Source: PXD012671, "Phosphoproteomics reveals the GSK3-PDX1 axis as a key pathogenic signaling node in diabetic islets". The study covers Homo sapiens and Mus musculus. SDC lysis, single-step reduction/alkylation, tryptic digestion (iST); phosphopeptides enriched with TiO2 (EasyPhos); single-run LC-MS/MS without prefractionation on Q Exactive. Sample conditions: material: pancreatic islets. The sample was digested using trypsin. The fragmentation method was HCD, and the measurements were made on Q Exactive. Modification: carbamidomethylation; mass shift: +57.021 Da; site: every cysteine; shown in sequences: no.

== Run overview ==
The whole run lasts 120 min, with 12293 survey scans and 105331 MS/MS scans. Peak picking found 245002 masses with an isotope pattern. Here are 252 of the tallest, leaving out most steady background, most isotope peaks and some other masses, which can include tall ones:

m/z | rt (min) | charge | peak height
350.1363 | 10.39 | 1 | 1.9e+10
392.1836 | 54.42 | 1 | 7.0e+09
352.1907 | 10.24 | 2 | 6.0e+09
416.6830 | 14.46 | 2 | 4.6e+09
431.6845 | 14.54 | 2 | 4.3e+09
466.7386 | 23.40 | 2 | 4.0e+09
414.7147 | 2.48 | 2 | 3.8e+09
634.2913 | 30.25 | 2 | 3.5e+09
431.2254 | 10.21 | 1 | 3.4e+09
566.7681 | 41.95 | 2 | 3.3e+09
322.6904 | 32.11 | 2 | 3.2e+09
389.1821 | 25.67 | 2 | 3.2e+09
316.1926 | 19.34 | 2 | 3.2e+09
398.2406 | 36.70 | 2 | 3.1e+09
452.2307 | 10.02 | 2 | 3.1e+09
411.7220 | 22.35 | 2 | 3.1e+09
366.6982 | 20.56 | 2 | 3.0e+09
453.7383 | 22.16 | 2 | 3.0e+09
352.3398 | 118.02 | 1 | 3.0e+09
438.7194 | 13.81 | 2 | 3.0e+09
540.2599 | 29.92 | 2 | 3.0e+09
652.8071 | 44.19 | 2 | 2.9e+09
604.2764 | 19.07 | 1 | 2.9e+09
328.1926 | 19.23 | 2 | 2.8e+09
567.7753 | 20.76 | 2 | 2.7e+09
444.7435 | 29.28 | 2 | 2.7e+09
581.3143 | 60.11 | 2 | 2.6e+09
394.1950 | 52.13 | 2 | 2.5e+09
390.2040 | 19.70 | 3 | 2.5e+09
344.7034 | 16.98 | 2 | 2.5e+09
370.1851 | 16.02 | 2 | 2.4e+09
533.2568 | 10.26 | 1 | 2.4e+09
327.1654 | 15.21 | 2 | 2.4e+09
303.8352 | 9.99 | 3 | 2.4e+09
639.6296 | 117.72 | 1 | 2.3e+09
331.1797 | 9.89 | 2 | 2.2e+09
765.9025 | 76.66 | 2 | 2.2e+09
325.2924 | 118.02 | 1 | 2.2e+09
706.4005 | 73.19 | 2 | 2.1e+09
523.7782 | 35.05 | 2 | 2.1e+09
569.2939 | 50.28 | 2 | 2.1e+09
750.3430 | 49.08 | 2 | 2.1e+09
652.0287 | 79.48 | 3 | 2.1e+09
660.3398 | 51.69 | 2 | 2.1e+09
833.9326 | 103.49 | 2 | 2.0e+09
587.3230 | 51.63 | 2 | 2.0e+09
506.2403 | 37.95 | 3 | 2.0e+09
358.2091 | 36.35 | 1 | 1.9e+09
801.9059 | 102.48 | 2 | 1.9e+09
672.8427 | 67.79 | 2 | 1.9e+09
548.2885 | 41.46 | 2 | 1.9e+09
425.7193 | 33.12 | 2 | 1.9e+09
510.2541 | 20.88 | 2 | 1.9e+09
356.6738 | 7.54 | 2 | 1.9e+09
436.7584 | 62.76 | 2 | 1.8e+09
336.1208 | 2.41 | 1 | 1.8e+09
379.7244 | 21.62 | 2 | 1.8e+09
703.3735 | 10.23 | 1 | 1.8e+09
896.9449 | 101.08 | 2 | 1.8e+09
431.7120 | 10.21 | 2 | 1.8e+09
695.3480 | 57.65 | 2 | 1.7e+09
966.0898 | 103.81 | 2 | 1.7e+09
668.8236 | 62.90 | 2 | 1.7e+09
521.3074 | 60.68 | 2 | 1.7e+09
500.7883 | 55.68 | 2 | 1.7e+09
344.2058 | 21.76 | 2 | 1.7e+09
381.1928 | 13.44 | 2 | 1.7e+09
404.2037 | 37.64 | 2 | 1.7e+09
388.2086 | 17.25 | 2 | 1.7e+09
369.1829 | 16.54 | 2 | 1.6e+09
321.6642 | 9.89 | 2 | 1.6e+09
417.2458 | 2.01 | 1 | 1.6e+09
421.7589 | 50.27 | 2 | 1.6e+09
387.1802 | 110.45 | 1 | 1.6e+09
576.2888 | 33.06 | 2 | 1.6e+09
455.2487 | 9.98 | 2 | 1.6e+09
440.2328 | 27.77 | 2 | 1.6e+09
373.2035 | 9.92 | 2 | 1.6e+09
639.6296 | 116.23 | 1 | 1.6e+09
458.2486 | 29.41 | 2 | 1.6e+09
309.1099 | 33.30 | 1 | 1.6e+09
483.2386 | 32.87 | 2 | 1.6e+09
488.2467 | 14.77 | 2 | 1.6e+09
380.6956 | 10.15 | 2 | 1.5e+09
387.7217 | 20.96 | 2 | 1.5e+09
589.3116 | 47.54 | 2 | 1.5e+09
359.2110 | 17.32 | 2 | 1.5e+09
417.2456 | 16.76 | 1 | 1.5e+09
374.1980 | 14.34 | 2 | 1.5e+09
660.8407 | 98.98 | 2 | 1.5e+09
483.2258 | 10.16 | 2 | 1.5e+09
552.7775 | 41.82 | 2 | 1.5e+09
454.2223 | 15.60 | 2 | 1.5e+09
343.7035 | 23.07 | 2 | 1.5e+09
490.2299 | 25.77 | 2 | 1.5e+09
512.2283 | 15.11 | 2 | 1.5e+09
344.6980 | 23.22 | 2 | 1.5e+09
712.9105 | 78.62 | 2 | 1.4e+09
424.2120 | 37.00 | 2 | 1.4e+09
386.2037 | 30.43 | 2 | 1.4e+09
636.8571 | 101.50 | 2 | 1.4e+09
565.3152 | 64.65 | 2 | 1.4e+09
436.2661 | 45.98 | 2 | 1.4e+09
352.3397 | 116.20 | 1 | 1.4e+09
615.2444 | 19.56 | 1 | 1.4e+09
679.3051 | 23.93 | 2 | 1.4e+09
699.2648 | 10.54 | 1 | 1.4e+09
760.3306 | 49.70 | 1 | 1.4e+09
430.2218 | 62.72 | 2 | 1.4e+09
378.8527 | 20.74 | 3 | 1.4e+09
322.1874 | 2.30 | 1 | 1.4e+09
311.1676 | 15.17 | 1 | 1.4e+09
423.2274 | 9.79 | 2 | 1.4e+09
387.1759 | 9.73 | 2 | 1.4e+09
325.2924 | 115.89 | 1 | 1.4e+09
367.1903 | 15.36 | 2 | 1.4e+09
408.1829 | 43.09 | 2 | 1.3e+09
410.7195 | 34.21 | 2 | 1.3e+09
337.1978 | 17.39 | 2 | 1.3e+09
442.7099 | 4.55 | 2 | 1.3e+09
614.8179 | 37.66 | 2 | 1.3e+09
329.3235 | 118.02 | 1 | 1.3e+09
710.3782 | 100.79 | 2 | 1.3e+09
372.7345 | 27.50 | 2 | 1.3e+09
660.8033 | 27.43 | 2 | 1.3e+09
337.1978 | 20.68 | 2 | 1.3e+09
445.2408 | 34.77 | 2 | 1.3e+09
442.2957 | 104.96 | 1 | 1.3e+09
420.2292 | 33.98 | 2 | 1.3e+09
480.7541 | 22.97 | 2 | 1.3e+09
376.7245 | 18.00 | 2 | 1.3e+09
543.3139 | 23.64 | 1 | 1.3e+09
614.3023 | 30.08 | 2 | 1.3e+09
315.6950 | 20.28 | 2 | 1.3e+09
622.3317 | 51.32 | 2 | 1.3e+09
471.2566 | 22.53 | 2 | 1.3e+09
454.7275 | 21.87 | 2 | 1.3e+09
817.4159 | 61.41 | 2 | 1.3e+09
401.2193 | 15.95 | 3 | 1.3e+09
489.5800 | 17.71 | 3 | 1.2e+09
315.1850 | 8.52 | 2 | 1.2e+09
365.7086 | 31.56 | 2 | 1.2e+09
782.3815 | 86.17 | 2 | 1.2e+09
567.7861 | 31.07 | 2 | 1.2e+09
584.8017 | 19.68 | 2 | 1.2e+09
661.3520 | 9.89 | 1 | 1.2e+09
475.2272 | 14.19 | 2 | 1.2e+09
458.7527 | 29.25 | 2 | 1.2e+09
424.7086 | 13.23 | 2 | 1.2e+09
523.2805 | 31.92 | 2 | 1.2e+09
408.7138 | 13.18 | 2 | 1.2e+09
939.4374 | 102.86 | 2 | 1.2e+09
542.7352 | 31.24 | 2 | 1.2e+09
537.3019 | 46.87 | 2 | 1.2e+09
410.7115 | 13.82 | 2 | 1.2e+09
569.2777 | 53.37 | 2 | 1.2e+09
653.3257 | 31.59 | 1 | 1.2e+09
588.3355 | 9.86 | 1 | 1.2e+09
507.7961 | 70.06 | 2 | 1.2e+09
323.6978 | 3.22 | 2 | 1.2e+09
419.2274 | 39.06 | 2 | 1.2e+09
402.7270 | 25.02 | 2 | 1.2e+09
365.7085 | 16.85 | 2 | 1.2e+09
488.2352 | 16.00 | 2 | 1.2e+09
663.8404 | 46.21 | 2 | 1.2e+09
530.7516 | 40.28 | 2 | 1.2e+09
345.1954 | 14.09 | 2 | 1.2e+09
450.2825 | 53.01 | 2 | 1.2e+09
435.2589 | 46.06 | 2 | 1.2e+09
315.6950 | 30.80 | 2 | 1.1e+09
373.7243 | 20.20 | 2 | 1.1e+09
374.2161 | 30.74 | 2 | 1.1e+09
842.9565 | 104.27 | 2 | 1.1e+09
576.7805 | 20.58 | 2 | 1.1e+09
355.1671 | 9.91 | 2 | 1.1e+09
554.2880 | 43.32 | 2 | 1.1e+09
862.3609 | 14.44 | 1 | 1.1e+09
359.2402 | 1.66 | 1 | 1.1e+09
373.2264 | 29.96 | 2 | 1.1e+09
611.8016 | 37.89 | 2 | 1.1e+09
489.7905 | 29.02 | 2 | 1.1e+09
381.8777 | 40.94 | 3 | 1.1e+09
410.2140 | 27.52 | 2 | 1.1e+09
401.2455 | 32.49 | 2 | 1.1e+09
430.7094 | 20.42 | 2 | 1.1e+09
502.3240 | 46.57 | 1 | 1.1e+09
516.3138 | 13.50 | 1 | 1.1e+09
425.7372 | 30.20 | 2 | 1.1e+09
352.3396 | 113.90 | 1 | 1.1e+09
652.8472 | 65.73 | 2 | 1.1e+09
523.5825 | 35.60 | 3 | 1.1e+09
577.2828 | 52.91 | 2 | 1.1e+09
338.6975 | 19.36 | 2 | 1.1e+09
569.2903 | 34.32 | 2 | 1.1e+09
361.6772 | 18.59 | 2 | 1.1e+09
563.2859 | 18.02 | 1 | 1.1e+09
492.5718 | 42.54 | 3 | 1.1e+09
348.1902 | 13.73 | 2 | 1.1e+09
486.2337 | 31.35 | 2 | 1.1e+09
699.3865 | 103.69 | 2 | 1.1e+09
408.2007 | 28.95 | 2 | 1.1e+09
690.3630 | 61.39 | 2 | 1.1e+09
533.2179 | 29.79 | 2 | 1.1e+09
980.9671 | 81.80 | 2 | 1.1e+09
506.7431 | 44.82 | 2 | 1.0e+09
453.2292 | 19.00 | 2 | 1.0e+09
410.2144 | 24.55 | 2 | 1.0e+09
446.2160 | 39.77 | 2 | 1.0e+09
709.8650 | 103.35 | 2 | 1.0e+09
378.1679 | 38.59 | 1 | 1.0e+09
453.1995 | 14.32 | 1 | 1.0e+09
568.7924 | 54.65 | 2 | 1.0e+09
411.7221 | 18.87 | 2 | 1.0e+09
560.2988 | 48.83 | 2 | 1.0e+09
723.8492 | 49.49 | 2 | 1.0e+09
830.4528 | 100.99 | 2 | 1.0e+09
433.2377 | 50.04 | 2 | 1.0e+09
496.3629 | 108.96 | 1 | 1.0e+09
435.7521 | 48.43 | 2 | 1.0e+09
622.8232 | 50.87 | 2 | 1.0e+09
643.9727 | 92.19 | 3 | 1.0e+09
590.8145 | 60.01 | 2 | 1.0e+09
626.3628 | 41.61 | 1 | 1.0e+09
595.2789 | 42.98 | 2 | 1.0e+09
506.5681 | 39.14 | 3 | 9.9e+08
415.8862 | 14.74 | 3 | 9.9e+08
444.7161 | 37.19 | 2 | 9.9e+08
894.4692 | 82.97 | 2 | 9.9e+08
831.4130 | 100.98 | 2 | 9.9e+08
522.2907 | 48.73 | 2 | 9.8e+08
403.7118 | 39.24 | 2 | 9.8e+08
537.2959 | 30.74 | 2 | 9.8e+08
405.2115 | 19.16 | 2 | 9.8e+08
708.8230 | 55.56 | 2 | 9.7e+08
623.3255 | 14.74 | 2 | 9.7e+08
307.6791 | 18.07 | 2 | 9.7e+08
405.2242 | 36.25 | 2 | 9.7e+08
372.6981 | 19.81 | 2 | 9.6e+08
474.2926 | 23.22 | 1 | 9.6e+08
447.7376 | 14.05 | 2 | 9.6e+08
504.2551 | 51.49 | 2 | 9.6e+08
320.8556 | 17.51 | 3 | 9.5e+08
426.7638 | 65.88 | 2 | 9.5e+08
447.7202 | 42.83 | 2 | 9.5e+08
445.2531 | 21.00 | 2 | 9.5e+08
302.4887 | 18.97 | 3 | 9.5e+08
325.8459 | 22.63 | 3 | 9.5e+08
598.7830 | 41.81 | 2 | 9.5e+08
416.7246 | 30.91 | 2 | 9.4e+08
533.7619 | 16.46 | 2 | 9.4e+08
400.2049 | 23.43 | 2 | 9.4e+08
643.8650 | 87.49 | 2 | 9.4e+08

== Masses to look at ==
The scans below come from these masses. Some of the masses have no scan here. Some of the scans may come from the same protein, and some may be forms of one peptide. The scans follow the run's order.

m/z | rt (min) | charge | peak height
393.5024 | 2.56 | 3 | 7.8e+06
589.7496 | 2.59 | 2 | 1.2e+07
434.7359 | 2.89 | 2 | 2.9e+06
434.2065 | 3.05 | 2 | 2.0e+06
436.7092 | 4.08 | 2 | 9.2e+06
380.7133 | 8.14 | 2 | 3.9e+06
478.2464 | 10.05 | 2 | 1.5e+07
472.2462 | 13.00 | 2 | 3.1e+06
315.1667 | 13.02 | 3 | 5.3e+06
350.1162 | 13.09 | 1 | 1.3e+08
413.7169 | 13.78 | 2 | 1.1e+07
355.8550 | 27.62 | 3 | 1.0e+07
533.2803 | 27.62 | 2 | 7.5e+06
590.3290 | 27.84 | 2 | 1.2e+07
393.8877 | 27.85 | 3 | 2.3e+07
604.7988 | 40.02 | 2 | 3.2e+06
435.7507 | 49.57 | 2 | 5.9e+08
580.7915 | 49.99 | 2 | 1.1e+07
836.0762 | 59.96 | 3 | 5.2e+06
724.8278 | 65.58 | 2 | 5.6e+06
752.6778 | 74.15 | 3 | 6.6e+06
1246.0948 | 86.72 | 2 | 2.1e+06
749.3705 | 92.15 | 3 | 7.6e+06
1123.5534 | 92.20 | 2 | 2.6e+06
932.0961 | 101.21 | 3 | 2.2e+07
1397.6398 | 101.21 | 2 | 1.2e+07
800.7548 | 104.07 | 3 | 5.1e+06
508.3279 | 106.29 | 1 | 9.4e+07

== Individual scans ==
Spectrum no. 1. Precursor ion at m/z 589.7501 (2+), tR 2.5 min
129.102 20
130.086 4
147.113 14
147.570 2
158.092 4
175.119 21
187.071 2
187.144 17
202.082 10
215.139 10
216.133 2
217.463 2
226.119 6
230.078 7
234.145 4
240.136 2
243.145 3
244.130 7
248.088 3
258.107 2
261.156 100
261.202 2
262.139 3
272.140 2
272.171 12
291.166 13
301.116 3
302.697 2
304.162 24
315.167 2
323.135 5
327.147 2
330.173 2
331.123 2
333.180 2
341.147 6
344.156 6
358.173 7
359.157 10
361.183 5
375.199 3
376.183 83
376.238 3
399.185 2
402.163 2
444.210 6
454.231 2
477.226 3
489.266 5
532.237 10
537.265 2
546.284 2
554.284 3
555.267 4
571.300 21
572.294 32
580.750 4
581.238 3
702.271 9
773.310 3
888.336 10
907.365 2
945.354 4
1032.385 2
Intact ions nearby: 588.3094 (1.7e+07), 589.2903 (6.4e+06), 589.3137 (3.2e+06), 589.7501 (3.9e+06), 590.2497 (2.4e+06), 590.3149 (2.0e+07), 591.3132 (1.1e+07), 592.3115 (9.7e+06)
Potential peptides:
1. DRGEEDADGSK - secure, 99%
Protein: Eukaryotic translation initiation factor 4 gamma 1 (EIF4G1, Q04637)
Peak assignments: y1-H2O+ 129.102, y1+ 147.113, y3+ 291.166, b8+ 888.336, y10++ 532.237, b6+ 702.271, prec-H2O++ 580.750, y1-NH3+ 130.086, b9+ 945.354, y2+ 234.145, prec-NH3++ 581.238, b7+ 773.310, y5+ 477.226, b10+ 1032.385, y9+ 907.365, y2-H2O+ 216.133

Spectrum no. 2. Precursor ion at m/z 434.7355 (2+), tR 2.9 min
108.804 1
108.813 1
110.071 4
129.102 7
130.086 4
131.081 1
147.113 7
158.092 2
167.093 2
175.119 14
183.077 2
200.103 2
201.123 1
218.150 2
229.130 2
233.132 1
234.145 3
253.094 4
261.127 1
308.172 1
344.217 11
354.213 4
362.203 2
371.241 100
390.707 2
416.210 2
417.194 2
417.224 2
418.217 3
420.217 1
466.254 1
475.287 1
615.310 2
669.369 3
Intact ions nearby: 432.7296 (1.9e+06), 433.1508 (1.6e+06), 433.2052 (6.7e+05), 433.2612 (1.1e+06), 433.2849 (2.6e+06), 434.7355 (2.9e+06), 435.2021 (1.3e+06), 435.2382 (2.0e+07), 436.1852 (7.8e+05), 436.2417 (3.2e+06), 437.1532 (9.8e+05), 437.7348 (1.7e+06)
Potential peptides:
1. AQGHISQK - probable, 90%
Protein: Phosphatidylinositol 4-phosphate 3-kinase C2 domain-containing subunit alpha (PIK3C2A, O00443)
Peak assignments: y1-H2O+ 129.102, y1+ 147.113, immonium H 110.071, y1-NH3+ 130.086, y6+ 669.369, y7-NH3++ 390.707, y3+ 362.203, b2+ 200.103, b2-NH3+ 183.077, a3+ 229.130, y4+ 475.287

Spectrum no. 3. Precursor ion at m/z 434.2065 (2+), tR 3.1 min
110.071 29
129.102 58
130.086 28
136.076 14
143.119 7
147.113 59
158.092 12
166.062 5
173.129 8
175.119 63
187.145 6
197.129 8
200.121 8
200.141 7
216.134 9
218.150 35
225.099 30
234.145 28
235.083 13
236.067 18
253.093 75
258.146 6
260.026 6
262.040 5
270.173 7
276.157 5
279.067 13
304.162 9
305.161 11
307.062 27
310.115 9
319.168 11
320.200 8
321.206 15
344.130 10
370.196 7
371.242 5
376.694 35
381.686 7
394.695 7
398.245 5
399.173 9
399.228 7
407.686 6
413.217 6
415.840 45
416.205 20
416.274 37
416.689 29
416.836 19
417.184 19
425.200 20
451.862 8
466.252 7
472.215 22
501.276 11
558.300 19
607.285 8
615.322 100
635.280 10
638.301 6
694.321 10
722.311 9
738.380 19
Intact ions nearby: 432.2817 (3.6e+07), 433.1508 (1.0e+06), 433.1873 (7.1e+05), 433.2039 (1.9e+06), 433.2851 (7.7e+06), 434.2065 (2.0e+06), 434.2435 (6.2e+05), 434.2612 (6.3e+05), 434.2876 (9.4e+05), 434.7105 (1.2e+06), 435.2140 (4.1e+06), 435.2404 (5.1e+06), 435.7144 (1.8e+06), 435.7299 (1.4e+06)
Potential peptides:
1. DHGGPTQR - secure, 99%
Protein: Regulation of nuclear pre-mRNA domain-containing protein 2 (RPRD2, Q5VT52)
Peak assignments: y6+ 615.322, b2+ 253.093, y1+ 175.119, y7++ 376.694, a2+ 225.099, immonium H 110.071, prec-H2O++ 425.200, y5+ 558.300, b2-H2O+ 235.083, y1-NH3+ 158.092, y4+ 501.276, b3+ 310.115

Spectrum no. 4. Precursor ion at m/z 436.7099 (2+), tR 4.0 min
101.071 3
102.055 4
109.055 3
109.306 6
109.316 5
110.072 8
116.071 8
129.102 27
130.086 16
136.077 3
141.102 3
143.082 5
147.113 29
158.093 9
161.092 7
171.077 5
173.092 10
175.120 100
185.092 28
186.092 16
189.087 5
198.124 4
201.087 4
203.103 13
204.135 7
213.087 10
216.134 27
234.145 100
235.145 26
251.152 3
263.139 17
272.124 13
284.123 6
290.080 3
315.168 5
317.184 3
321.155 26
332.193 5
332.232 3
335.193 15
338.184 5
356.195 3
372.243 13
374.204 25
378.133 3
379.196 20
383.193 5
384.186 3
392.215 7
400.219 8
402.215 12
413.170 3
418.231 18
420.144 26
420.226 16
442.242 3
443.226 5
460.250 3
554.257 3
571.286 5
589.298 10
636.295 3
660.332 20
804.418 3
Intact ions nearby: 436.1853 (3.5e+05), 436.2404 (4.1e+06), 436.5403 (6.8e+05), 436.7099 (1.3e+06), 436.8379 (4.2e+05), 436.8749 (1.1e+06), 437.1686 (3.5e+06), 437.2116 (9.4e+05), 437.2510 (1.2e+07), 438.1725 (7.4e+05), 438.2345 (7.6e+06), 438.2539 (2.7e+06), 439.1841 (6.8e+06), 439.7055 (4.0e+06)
Potential peptides:
1. DPAEQQGK - secure, 99%
Protein: Eukaryotic translation initiation factor 4 gamma 1 (EIF4G1, Q04637)
Peak assignments: y1+ 147.113, a2+ 185.092, y1-H2O+ 129.102, y6+ 660.332, y7++ 379.196, y1-NH3+ 130.086, y5+ 589.298, b2+ 213.087, y2+ 204.135, b3+ 284.123, y4-NH3+ 443.226, y5-H2O+ 571.286, y3-NH3+ 315.168, y3+ 332.193, immonium E 102.055, y4-H2O+ 442.242, b4+ 413.170, immonium Q 101.071, int PAEQQ 554.257, y4+ 460.250

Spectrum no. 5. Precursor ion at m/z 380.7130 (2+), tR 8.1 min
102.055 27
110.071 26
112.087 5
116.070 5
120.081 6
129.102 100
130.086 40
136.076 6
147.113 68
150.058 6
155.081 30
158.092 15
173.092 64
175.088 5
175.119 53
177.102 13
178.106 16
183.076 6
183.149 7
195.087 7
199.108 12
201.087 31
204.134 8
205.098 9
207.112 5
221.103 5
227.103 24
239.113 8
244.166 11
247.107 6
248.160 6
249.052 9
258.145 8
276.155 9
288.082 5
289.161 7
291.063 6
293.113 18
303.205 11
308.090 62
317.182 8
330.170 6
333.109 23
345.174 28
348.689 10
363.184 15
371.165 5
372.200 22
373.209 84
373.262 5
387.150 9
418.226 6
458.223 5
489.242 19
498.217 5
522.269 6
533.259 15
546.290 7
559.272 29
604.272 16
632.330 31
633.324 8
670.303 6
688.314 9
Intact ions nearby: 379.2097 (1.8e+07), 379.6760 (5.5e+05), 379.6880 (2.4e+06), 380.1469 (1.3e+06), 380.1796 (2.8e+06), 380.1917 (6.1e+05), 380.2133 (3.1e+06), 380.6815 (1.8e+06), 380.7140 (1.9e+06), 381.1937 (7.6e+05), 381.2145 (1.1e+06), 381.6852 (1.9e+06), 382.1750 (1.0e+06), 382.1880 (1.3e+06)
Potential peptides:
1. KVDDGVK - secure, 99%
Protein: GPI ethanolamine phosphate transferase 1 (PIGN, O95427)
Peak assignments: y1-H2O+ 129.102, y1+ 147.113, y1-NH3+ 130.086, y6+ 632.330, prec-NH3++ 372.200, y5+ 533.259, y3+ 303.205, y4+ 418.226, b5-NH3+ 498.217, b4+ 458.223, b4-NH3++ 221.103

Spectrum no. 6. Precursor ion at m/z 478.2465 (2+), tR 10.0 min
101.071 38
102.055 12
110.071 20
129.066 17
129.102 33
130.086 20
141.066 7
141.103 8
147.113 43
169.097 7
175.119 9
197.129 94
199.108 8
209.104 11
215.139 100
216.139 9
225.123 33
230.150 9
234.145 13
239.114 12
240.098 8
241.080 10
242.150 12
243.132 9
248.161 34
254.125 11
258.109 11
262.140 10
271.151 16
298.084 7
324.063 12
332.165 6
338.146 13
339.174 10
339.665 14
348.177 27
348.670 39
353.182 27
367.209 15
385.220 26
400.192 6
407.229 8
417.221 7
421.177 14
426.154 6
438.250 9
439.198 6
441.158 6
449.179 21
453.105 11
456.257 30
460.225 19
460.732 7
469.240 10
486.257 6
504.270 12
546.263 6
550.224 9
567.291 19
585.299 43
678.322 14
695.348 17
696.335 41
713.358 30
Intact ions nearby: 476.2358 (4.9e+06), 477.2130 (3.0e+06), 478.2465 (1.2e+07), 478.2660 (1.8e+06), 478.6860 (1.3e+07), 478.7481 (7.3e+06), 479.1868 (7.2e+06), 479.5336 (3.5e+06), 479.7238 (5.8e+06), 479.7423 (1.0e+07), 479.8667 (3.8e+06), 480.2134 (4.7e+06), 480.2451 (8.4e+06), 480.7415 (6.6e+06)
Potential peptides:
1. ELQEAHTK - secure, 99%
Protein: Optineurin (OPTN, Q96CV9)
Peak assignments: a2+ 215.139, y5+ 585.299, y1+ 147.113, y6-NH3+ 696.335, y6-NH3++ 348.670, immonium Q 101.071, y2+ 248.161, y1-H2O+ 129.102, b2-H2O+ 225.123, y6+ 713.358, y4+ 456.257, b3-H2O+ 353.182, y6-H2O++ 348.177, y3+ 385.220, y1-NH3+ 130.086, immonium H 110.071, y5-H2O+ 567.291, y6-H2O+ 695.348, y3-H2O+ 367.209, int EAH 338.146, int LQ 242.150, a1+ 102.055, int HT 239.114, int QE 258.109, int AH 209.104, prec-H2O++ 469.240, y4-H2O+ 438.250, b2+ 243.132, y2-H2O+ 230.150, int QE-H2O 240.098

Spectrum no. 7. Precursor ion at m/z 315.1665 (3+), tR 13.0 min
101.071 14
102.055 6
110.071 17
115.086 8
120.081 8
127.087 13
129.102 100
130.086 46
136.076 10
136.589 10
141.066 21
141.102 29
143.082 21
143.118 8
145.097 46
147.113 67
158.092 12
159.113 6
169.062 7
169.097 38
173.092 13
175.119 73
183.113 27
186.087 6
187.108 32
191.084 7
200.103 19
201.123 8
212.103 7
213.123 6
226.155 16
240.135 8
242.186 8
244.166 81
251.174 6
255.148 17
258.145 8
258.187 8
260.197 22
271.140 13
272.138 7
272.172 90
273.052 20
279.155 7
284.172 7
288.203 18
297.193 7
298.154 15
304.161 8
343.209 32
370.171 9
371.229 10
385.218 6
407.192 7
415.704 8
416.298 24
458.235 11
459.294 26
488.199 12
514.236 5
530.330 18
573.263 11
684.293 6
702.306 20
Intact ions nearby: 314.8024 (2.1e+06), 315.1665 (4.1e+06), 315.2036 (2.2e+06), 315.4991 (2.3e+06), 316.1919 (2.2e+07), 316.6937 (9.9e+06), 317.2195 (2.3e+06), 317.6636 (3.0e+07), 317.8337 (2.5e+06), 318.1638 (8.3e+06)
Potential peptides:
1. IKEDDAPR - secure, 99%
Protein: Transcriptional repressor protein YY1 (YY1, P25490)
Peak assignments: y2+ 272.172, y1+ 175.119, y3+ 343.209, y6+ 702.306, y2-NH3+ 255.148, int KEDD 488.199, y1-NH3+ 158.092, y5+ 573.263, y4+ 458.235, y2++ 136.589, b3+ 371.229, y7++ 415.704, b2+ 242.186, y7-NH3++ 407.192, immonium E 102.055, y6-H2O+ 684.293

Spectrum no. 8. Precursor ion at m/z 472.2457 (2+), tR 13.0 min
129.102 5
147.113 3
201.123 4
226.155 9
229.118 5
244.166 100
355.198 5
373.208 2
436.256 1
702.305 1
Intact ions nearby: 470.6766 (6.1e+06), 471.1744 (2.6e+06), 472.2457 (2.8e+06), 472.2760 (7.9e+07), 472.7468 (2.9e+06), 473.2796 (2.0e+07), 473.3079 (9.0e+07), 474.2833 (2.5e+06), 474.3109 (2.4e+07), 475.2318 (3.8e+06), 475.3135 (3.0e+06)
Potential peptides:
1. IKEDDAPR - uncertain, 60%
Protein: Transcriptional repressor protein YY1 (YY1, P25490), if the peptide is right
Peak assignments: y6+ 702.305

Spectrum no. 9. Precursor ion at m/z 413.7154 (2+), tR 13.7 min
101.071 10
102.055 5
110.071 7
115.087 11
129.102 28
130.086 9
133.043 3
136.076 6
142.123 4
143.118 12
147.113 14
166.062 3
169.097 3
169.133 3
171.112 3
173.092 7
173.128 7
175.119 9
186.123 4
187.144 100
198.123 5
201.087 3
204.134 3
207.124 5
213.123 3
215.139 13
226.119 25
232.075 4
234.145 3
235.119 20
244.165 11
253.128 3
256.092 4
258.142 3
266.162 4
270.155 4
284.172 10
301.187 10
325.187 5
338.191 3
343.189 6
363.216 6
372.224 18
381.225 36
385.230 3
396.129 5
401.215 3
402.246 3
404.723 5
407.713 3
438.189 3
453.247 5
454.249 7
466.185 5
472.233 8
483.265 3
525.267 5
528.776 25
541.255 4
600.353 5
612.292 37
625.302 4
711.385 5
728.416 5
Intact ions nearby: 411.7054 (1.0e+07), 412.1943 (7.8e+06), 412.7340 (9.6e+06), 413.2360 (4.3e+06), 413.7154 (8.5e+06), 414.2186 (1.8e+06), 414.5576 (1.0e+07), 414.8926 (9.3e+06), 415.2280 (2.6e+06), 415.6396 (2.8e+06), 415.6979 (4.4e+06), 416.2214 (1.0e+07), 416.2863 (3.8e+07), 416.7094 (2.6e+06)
Potential peptides:
1. TIACPHK - secure, 99%
Protein: Transcriptional repressor protein YY1 (YY1, P25490)
Peak assignments: a2+ 187.144, y5+ 612.292, y3+ 381.225, y1-H2O+ 129.102, y1+ 147.113, b2+ 215.139, y2+ 284.172, y1-NH3+ 130.086, immonium H 110.071, y3-H2O+ 363.216, int ACPH 466.185, y2-H2O+ 266.162, y4+ 541.255, immonium C(cam) 133.043

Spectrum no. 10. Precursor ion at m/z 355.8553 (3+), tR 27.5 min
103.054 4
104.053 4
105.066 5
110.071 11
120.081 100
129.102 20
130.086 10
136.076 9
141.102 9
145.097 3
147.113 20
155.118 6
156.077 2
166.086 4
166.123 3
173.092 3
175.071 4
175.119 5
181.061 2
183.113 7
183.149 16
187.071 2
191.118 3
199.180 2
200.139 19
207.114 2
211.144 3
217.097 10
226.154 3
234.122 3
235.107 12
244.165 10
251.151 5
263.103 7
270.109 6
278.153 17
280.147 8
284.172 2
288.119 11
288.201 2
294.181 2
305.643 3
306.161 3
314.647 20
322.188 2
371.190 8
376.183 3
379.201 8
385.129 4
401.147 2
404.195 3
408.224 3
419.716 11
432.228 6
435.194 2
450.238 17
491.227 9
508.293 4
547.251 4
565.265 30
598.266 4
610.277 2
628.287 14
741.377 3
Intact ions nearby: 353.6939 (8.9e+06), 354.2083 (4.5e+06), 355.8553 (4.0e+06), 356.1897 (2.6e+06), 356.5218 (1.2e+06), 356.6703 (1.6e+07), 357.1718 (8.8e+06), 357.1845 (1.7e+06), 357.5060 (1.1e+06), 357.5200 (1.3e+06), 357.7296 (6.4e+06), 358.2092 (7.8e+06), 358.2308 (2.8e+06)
Potential peptides:
1. NIPIHSCPK - secure, 99%
Protein: Optineurin (OPTN, Q96CV9)
Peak assignments: y5++ 314.647, y1+ 147.113, y1-H2O+ 129.102, a2+ 200.139, y5+ 628.287, immonium H 110.071, y7++ 419.716, y1-NH3+ 130.086, y2+ 244.165, y4+ 491.227, y6++ 371.190, y7+++ 280.147, int HSC 385.129, y3+ 404.195, y5-H2O++ 305.643, y6+ 741.377, y2-H2O+ 226.154, y5-H2O+ 610.277

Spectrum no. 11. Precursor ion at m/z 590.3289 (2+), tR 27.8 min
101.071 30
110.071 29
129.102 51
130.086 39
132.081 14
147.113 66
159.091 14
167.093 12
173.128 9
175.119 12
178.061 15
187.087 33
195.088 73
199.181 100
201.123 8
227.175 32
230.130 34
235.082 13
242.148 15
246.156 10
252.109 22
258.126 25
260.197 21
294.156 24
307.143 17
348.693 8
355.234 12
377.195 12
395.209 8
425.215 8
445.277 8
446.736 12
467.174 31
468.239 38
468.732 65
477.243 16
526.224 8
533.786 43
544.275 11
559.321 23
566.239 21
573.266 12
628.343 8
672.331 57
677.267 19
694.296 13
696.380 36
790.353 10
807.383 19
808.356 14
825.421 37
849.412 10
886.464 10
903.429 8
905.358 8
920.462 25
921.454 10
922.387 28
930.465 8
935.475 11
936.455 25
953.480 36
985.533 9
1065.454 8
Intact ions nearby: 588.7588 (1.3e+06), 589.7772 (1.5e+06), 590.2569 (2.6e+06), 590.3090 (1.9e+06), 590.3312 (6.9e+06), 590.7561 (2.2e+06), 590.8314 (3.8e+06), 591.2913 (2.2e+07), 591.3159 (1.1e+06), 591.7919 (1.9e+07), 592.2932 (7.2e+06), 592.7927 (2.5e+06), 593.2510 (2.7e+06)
Potential peptides:
1. LLQEHNNALK - secure, 99%
Protein: Optineurin (OPTN, Q96CV9)
Peak assignments: a2+ 199.181, y1+ 147.113, y8-NH3++ 468.732, y1-H2O+ 129.102, y9++ 533.786, y1-NH3+ 130.086, y8-H2O++ 468.239, y7+ 825.421, y6+ 696.380, y8+ 953.480, b2+ 227.175, immonium Q 101.071, immonium H 110.071, b8+ 920.462, y8-NH3+ 936.455, y5+ 559.321, int HN 252.109, y2+ 260.197, y8++ 477.243, int LQ 242.148, b3+ 355.234, y8-H2O+ 935.475, b7++ 425.215, y6++ 348.693, y4+ 445.277, b8-NH3+ 903.429

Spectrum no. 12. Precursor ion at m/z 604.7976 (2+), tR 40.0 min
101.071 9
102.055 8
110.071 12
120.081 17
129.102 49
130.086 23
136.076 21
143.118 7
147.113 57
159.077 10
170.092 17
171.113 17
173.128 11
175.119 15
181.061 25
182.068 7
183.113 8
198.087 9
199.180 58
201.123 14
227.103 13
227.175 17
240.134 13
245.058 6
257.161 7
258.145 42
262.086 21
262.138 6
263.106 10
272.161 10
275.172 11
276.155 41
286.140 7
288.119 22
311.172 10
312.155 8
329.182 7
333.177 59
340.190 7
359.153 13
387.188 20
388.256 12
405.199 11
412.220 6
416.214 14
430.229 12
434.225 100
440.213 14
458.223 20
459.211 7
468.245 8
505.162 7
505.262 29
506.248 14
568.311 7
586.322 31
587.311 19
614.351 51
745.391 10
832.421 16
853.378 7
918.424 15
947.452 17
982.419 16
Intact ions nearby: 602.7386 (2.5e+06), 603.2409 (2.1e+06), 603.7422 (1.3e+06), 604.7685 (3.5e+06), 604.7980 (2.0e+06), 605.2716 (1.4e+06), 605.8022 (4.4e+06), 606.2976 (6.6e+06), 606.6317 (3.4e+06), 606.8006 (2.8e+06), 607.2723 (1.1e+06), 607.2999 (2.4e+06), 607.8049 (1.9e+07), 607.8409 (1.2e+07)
Potential peptides:
1. IIETM(+15.99)PMTEK - favoured, 70%
2. IIETMPM(+15.99)TEK - outside chance, 20%
Protein: Acyl-CoA-binding domain-containing protein 5 (ACBD5, Q5T8D3)
Peak assignments, taking the likeliest candidate: a2+ 199.180, y1+ 147.113, y1-H2O+ 129.102, y2-H2O+ 258.145, y2+ 276.155, y1-NH3+ 130.086, b2+ 227.175, y8+ 982.419, y8-CH4SO+ 918.424, immonium E 102.055, y7+ 853.378
Looks chimeric with: NM(+15.99)DSMPELQK, charge 2, m/z 604.77; its peaks: b2+ 262.086, y2+ 275.172, y3+ 388.256, y5+ 614.351, y6+ 745.391, y7+ 832.421, y8+ 947.452

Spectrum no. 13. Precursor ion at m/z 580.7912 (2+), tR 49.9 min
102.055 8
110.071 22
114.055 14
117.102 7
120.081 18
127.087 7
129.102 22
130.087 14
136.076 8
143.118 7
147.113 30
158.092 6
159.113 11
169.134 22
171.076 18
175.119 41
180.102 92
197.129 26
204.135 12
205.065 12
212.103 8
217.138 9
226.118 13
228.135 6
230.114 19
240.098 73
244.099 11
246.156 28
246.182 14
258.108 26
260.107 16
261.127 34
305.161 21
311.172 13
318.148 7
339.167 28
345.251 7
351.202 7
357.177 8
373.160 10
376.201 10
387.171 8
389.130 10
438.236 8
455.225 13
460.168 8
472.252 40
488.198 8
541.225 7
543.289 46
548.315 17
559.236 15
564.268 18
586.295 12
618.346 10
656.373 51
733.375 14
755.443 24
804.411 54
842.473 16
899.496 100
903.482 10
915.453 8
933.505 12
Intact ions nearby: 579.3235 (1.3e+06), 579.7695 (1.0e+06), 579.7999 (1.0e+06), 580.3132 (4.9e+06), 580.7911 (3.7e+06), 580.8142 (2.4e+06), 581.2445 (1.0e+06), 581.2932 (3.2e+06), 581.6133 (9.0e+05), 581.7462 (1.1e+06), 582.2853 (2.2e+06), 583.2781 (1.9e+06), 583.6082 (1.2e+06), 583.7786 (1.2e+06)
Potential peptides:
1. (+42.01)-AGSVADSDAVVK - secure, 99%
Protein: Galectin-related protein (LGALSL, Q3ZCW2)
Peak assignments: b3-H2O+ 240.098, y8+ 804.411, y1+ 147.113, b4-H2O+ 339.167, b3+ 258.108, y1-H2O+ 129.102, a3+ 230.114, b2+ 171.076, y2+ 246.182, y7+ 733.375, b1+ 114.055, y1-NH3+ 130.087, int ADSD 389.130, y9+ 903.482, y6+ 618.346, b4+ 357.177, y3+ 345.251

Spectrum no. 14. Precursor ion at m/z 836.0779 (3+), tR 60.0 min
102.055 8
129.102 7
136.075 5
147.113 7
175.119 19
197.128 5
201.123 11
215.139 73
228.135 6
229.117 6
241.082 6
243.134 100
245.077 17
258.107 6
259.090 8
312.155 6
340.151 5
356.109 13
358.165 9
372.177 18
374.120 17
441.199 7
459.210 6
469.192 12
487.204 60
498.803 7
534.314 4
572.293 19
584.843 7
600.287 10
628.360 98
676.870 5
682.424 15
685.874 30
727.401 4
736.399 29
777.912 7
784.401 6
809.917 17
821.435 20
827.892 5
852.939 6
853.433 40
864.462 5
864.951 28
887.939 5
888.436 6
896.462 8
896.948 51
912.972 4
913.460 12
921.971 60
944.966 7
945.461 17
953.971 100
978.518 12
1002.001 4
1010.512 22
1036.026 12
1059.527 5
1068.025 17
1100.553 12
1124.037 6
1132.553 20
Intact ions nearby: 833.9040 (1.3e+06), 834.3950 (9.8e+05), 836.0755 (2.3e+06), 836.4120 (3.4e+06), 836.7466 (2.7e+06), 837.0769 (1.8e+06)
Potential peptides:
1. LEEDINSSM(+15.99)TN(+0.98)STAASRPPVTLR - secure, 99%
Protein: Poly(rC)-binding protein 1 (PCBP1, Q15365)
Peak assignments: b2+ 243.134, y18++ 953.971, y12++ 628.360, a2+ 215.139, y18-CH4SO++ 921.971, b4+ 487.204, y17++ 896.948, y16++ 853.433, y13++ 685.874, y14++ 736.399, y17-CH4SO++ 864.951, y19++ 1010.512, y21++ 1132.553, y16-CH4SO++ 821.435, a5+ 572.293, y1+ 175.119, b3+ 372.177, y18-NH3++ 945.461, y20++ 1068.025, int EED 374.120, y15++ 809.917, int ED 245.077, y6+ 682.424, int EED-H2O 356.109, y19-CH4SO++ 978.518, b4-H2O+ 469.192, y20-CH4SO++ 1036.026, y21-CH4SO++ 1100.553, int VT 201.123, b5+ 600.287, immonium E 102.055, y18-H2O++ 944.966, y9++ 498.803, y15-CH4SO++ 777.912, y11++ 584.843, y21-NH3++ 1124.037, int IN 228.135, y17-NH3++ 888.436, int DI 229.117, a4+ 459.210, y17-H2O++ 887.939, y13-H2O++ 676.870, int PV 197.128, y19-NH3++ 1002.001

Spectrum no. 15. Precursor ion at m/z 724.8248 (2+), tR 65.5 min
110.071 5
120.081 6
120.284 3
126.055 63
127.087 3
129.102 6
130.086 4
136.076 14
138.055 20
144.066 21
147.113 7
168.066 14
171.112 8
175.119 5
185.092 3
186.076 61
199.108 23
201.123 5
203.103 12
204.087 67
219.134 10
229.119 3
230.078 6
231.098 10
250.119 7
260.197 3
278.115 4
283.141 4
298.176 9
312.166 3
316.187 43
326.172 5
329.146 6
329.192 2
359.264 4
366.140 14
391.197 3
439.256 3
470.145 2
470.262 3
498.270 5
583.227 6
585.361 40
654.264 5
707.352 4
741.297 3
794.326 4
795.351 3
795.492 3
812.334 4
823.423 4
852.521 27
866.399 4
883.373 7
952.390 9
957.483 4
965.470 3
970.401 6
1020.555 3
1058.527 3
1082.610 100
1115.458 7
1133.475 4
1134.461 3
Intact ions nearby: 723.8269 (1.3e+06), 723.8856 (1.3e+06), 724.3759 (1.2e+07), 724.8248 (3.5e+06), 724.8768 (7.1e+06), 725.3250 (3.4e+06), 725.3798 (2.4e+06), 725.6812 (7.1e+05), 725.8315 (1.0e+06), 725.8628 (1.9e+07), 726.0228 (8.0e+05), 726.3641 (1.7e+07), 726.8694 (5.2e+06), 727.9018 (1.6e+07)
Potential peptides:
1. N(+0.98)HCGIASAASYPTV - probable, 95%
Protein: Procathepsin L (CTSL, P07711)
Peak assignments: y3+ 316.187, immonium Y 136.076, y2+ 219.134, b10-H2O+ 952.390, y3-H2O+ 298.176, b9+ 883.373, b11-H2O+ 1115.458, b10+ 970.401, b5+ 583.227, b6+ 654.264, y2-H2O+ 201.123, immonium H 110.071, b8+ 812.334, b8-H2O+ 794.326, b11+ 1133.475, b7+ 741.297, b4+ 470.145

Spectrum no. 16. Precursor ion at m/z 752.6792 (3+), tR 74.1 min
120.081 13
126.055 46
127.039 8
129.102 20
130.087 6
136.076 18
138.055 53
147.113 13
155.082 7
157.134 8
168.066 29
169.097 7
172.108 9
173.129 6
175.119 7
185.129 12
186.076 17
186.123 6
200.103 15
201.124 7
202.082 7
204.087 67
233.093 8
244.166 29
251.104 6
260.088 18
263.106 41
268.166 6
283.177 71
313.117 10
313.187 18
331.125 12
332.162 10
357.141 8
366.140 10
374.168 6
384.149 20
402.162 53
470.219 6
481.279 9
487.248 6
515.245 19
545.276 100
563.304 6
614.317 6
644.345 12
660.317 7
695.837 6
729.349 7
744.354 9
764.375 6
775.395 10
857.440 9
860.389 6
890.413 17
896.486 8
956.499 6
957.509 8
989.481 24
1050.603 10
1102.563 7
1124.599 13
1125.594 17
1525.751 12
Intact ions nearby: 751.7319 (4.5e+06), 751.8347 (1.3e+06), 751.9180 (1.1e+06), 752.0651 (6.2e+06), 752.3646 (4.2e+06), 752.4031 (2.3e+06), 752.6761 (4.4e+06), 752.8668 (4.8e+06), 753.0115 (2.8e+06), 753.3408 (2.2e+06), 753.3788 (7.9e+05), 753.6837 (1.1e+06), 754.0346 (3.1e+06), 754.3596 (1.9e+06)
Potential peptides: not identified

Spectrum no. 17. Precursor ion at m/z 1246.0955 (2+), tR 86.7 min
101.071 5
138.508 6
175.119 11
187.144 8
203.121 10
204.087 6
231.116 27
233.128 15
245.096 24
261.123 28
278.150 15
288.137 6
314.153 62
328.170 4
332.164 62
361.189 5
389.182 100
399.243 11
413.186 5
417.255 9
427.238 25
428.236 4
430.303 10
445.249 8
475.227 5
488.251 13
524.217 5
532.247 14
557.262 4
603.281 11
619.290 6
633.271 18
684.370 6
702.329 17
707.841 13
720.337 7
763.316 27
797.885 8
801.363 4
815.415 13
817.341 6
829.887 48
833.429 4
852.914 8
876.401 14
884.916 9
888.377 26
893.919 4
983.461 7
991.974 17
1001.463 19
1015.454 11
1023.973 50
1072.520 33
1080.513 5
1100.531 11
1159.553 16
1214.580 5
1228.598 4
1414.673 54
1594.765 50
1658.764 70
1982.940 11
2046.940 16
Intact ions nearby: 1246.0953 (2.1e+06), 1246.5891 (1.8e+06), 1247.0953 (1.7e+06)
Potential peptides:
1. VMTIPYQPM(+15.99)PASSPVICAGGQDR - secure, 99%
Protein: Poly(rC)-binding protein 1 (PCBP1, Q15365)
Peak assignments: int PYQ 389.182, y16+ 1658.764, b3-H2O+ 314.153, b3+ 332.164, y14+ 1414.673, y19++ 1023.973, y16-CH4SO+ 1594.765, y16++ 829.887, y10+ 1072.520, int PY 261.123, b2+ 231.116, y7+ 763.316, b4-H2O+ 427.238, int PM(+15.99) 245.096, int PYQPM(+15.99) 633.271, y19-CH4SO++ 991.974, y19+ 2046.940, y11+ 1159.553, int PY-CO 233.128, y8+ 876.401, y5+ 532.247, b7-H2O+ 815.415, y14++ 707.841, y1+ 175.119, y6+ 603.281, y19-NH3++ 1015.454, y19-CH4SO+ 1982.940, a2+ 203.121, y17-H2O++ 884.916, a4+ 417.255, y16-CH4SO++ 797.885, b4+ 445.249, y20++ 1080.513, immonium Q 101.071, y4+ 475.227, int PM(+15.99)PA 413.186, b7+ 833.429, y17++ 893.919

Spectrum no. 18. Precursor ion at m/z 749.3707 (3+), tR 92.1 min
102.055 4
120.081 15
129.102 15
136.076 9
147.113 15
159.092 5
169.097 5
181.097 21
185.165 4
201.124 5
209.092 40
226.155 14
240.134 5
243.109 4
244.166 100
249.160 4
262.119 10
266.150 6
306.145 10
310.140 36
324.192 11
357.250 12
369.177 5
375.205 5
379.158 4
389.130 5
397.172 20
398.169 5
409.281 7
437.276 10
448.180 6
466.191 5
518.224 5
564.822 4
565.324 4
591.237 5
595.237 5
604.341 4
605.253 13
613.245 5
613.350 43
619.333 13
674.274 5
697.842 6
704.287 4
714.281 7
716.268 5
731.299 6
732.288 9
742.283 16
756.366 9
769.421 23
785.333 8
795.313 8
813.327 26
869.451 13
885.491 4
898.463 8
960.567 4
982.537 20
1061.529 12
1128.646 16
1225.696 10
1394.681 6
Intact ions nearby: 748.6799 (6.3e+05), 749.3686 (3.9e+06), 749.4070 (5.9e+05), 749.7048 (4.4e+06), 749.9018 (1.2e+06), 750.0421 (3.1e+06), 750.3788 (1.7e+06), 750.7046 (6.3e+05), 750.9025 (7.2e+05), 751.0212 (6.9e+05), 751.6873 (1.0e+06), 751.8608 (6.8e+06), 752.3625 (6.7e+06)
Potential peptides:
1. (-17.03)-QPPPDSSEEAPPATQNFIIPK - secure, 99%
Protein: Serine/threonine-protein phosphatase 2A activator (PTPA, Q15257)
Peak assignments: y2+ 244.166, y11++ 613.350, b2+ 209.092, int PPD 310.140, a2+ 181.097, int PPDS 397.172, y10+ 1128.646, immonium F 120.081, y1+ 147.113, y1-H2O+ 129.102, y2-H2O+ 226.155, b6+ 605.253, y3+ 357.250, y11+ 1225.696, int NF 262.119, b3+ 306.145, int APP 266.150, int PPDSSE 613.245, int AP 169.097, b5+ 518.224, b7-H2O+ 674.274, int NFI 375.205, immonium E 102.055, int QN 243.109, y10++ isotope 565.324, y11-H2O++ 604.341, y10++ 564.822

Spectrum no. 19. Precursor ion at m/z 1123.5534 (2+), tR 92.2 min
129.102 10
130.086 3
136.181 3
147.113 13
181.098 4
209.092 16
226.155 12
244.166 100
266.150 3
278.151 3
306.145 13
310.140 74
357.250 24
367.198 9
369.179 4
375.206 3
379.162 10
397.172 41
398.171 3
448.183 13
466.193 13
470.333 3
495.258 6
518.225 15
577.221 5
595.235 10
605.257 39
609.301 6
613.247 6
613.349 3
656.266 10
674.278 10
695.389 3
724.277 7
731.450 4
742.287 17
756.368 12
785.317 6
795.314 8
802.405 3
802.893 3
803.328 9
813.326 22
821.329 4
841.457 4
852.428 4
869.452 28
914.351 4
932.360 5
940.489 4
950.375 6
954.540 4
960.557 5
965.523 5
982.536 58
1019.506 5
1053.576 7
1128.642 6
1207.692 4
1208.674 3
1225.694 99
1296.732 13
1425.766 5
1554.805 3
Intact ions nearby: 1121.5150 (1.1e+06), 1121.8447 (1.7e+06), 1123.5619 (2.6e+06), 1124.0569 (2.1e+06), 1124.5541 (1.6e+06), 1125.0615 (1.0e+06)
The same neutral mass as scan 18, in a different charge state and at about the same time. Recurring here: that scan's b5+, b6+, y1+, y2+, y3+, y10+, y11+ and y11++.
Potential peptides:
1. (-17.03)-QPPPDSSEEAPPATQNFIIPK - secure, 99%
Protein: Serine/threonine-protein phosphatase 2A activator (PTPA, Q15257)
Peak assignments: y2+ 244.166, y11+ 1225.694, int PPD 310.140, int PPDS 397.172, b6+ 605.257, y3+ 357.250, b2+ 209.092, b5+ 518.225, y1+ 147.113, y12+ 1296.732, b3+ 306.145, y2-H2O+ 226.155, y1-H2O+ 129.102, b7-H2O+ 674.278, int PPAT 367.198, b8-H2O+ 803.328, int PPATQN 609.301, b9+ 950.375, int PPATQ 495.258, int PPDSSE 613.247, y10+ 1128.642, y19++ 1019.506, y13+ 1425.766, y8+ 960.557, b9-H2O+ 932.360, b8+ 821.329, a2+ 181.098, y11-H2O+ 1207.692, y6+ 731.450, y4+ 470.333, y14+ 1554.805, y1-NH3+ 130.086, y11-NH3+ 1208.674, y11++ 613.349, a3+ 278.151, int APP 266.150

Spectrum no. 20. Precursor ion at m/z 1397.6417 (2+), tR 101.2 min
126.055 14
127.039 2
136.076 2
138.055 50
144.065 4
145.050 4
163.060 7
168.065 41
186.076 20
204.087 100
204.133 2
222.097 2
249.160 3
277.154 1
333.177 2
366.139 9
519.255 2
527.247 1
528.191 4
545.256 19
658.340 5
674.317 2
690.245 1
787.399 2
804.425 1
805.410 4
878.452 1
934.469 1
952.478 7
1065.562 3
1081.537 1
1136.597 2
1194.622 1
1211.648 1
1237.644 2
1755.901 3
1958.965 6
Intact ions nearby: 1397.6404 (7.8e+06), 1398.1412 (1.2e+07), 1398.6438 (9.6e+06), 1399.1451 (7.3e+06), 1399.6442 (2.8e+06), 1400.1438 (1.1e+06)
Potential peptides:
1. YLGNATAIFFLPDEGK carrying about 1038 Da of N-glycan of unsettled composition - probable, 90%
Protein: Alpha-1-antitrypsin (SERPINA1, P01009)
Peak assignments: HexNAc 204.087, HexNAc fragment 138.055, HexNAc-2H2O 168.065, HexNAc-H2O 186.076, y5+ 545.256, HexHexNAc 366.139, y8+ 952.478, Y1+ 1958.965, y6+ 658.340, Hex2HexNAc 528.191, y7+ 805.410, HexNAc fragment 144.065, Y0+ 1755.901, y9+ 1065.562, a2+ 249.160, y2+ 204.133, b8-NH3+ 787.399, y11+ 1237.644, y3+ 333.177, y10+ 1136.597, b5+ 519.255, b7-NH3+ 674.317, immonium Y 136.076, b11-NH3+ 1194.622, b2+ 277.154, b11+ 1211.648, b10-NH3+ 1081.537, y5-H2O+ 527.247, b8+ 804.425, b9-NH3+ 934.469, Y0++ 878.452

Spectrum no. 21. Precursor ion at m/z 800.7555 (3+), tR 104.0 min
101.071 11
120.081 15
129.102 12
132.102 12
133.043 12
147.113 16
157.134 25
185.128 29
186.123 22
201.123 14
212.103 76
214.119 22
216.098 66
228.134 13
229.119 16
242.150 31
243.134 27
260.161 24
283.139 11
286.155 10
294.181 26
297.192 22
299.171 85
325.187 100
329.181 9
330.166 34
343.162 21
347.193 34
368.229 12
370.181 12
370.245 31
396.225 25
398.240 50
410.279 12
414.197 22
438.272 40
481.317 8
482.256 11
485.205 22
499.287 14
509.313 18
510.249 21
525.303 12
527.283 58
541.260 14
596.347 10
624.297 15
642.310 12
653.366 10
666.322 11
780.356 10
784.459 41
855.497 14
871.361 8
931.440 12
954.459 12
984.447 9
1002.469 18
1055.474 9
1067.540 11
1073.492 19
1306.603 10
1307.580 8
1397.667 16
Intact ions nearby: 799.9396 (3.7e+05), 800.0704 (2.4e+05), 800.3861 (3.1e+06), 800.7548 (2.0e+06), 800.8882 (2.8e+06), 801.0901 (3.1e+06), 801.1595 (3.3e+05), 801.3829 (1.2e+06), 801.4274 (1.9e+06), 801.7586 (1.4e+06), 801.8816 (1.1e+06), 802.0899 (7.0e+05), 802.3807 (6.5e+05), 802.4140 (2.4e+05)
Potential peptides: unidentified

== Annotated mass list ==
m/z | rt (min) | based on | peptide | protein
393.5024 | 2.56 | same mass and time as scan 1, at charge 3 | DRGEEDADGSK | EIF4G1
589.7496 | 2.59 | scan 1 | DRGEEDADGSK | EIF4G1
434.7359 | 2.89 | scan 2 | AQGHISQK | PIK3C2A
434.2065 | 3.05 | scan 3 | DHGGPTQR | RPRD2
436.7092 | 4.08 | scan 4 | DPAEQQGK | EIF4G1
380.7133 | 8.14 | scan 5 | KVDDGVK | PIGN
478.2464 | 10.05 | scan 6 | ELQEAHTK | OPTN
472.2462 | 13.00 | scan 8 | IKEDDAPR (uncertain) | YY1, if the peptide is right
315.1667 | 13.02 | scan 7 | IKEDDAPR | YY1
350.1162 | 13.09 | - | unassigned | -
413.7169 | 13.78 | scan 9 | TIACPHK | YY1
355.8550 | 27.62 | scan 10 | NIPIHSCPK | OPTN
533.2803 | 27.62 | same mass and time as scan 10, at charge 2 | NIPIHSCPK | OPTN
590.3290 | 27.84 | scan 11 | LLQEHNNALK | OPTN
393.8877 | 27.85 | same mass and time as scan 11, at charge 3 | LLQEHNNALK | OPTN
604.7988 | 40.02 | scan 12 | IIETM(+15.99)PMTEK (site uncertain) | ACBD5
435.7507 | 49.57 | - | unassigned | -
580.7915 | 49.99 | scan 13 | (+42.01)-AGSVADSDAVVK | LGALSL
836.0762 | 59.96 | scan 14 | LEEDINSSM(+15.99)TN(+0.98)STAASRPPVTLR | PCBP1
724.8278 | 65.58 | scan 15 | N(+0.98)HCGIASAASYPTV | CTSL
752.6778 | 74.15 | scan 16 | unassigned | -
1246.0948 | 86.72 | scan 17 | VMTIPYQPM(+15.99)PASSPVICAGGQDR | PCBP1
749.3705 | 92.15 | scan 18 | (-17.03)-QPPPDSSEEAPPATQNFIIPK | PTPA
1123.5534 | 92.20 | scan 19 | (-17.03)-QPPPDSSEEAPPATQNFIIPK | PTPA
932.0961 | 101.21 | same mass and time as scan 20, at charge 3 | YLGNATAIFFLPDEGK carrying about 1038 Da of N-glycan of unsettled composition | SERPINA1
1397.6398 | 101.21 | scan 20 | YLGNATAIFFLPDEGK plus an N-glycan near 1038 Da; its composition is open | SERPINA1
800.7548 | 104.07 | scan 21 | unassigned | -
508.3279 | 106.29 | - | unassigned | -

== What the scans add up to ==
- Scans 1 and 4: 2 peptides of Eukaryotic translation initiation factor 4 gamma 1 (EIF4G1, Q04637). These scans cover residues 746-756 and 1568-1575 of its 1599 residues.
- Scans 6, 10 and 11: 3 peptides of Optineurin (OPTN, Q96CV9). These scans cover residues 312-319, 396-405 and 549-557 of its 577 residues.
- Scans 7 and 9: 2 peptides of Transcriptional repressor protein YY1 (YY1, P25490). These scans cover residues 287-301 of its 414 residues. Scan 8 may belong here too.
- Scans 14 and 17: 2 peptides of Poly(rC)-binding protein 1 (PCBP1, Q15365). These scans cover residues 79-101 and 178-200 of its 356 residues.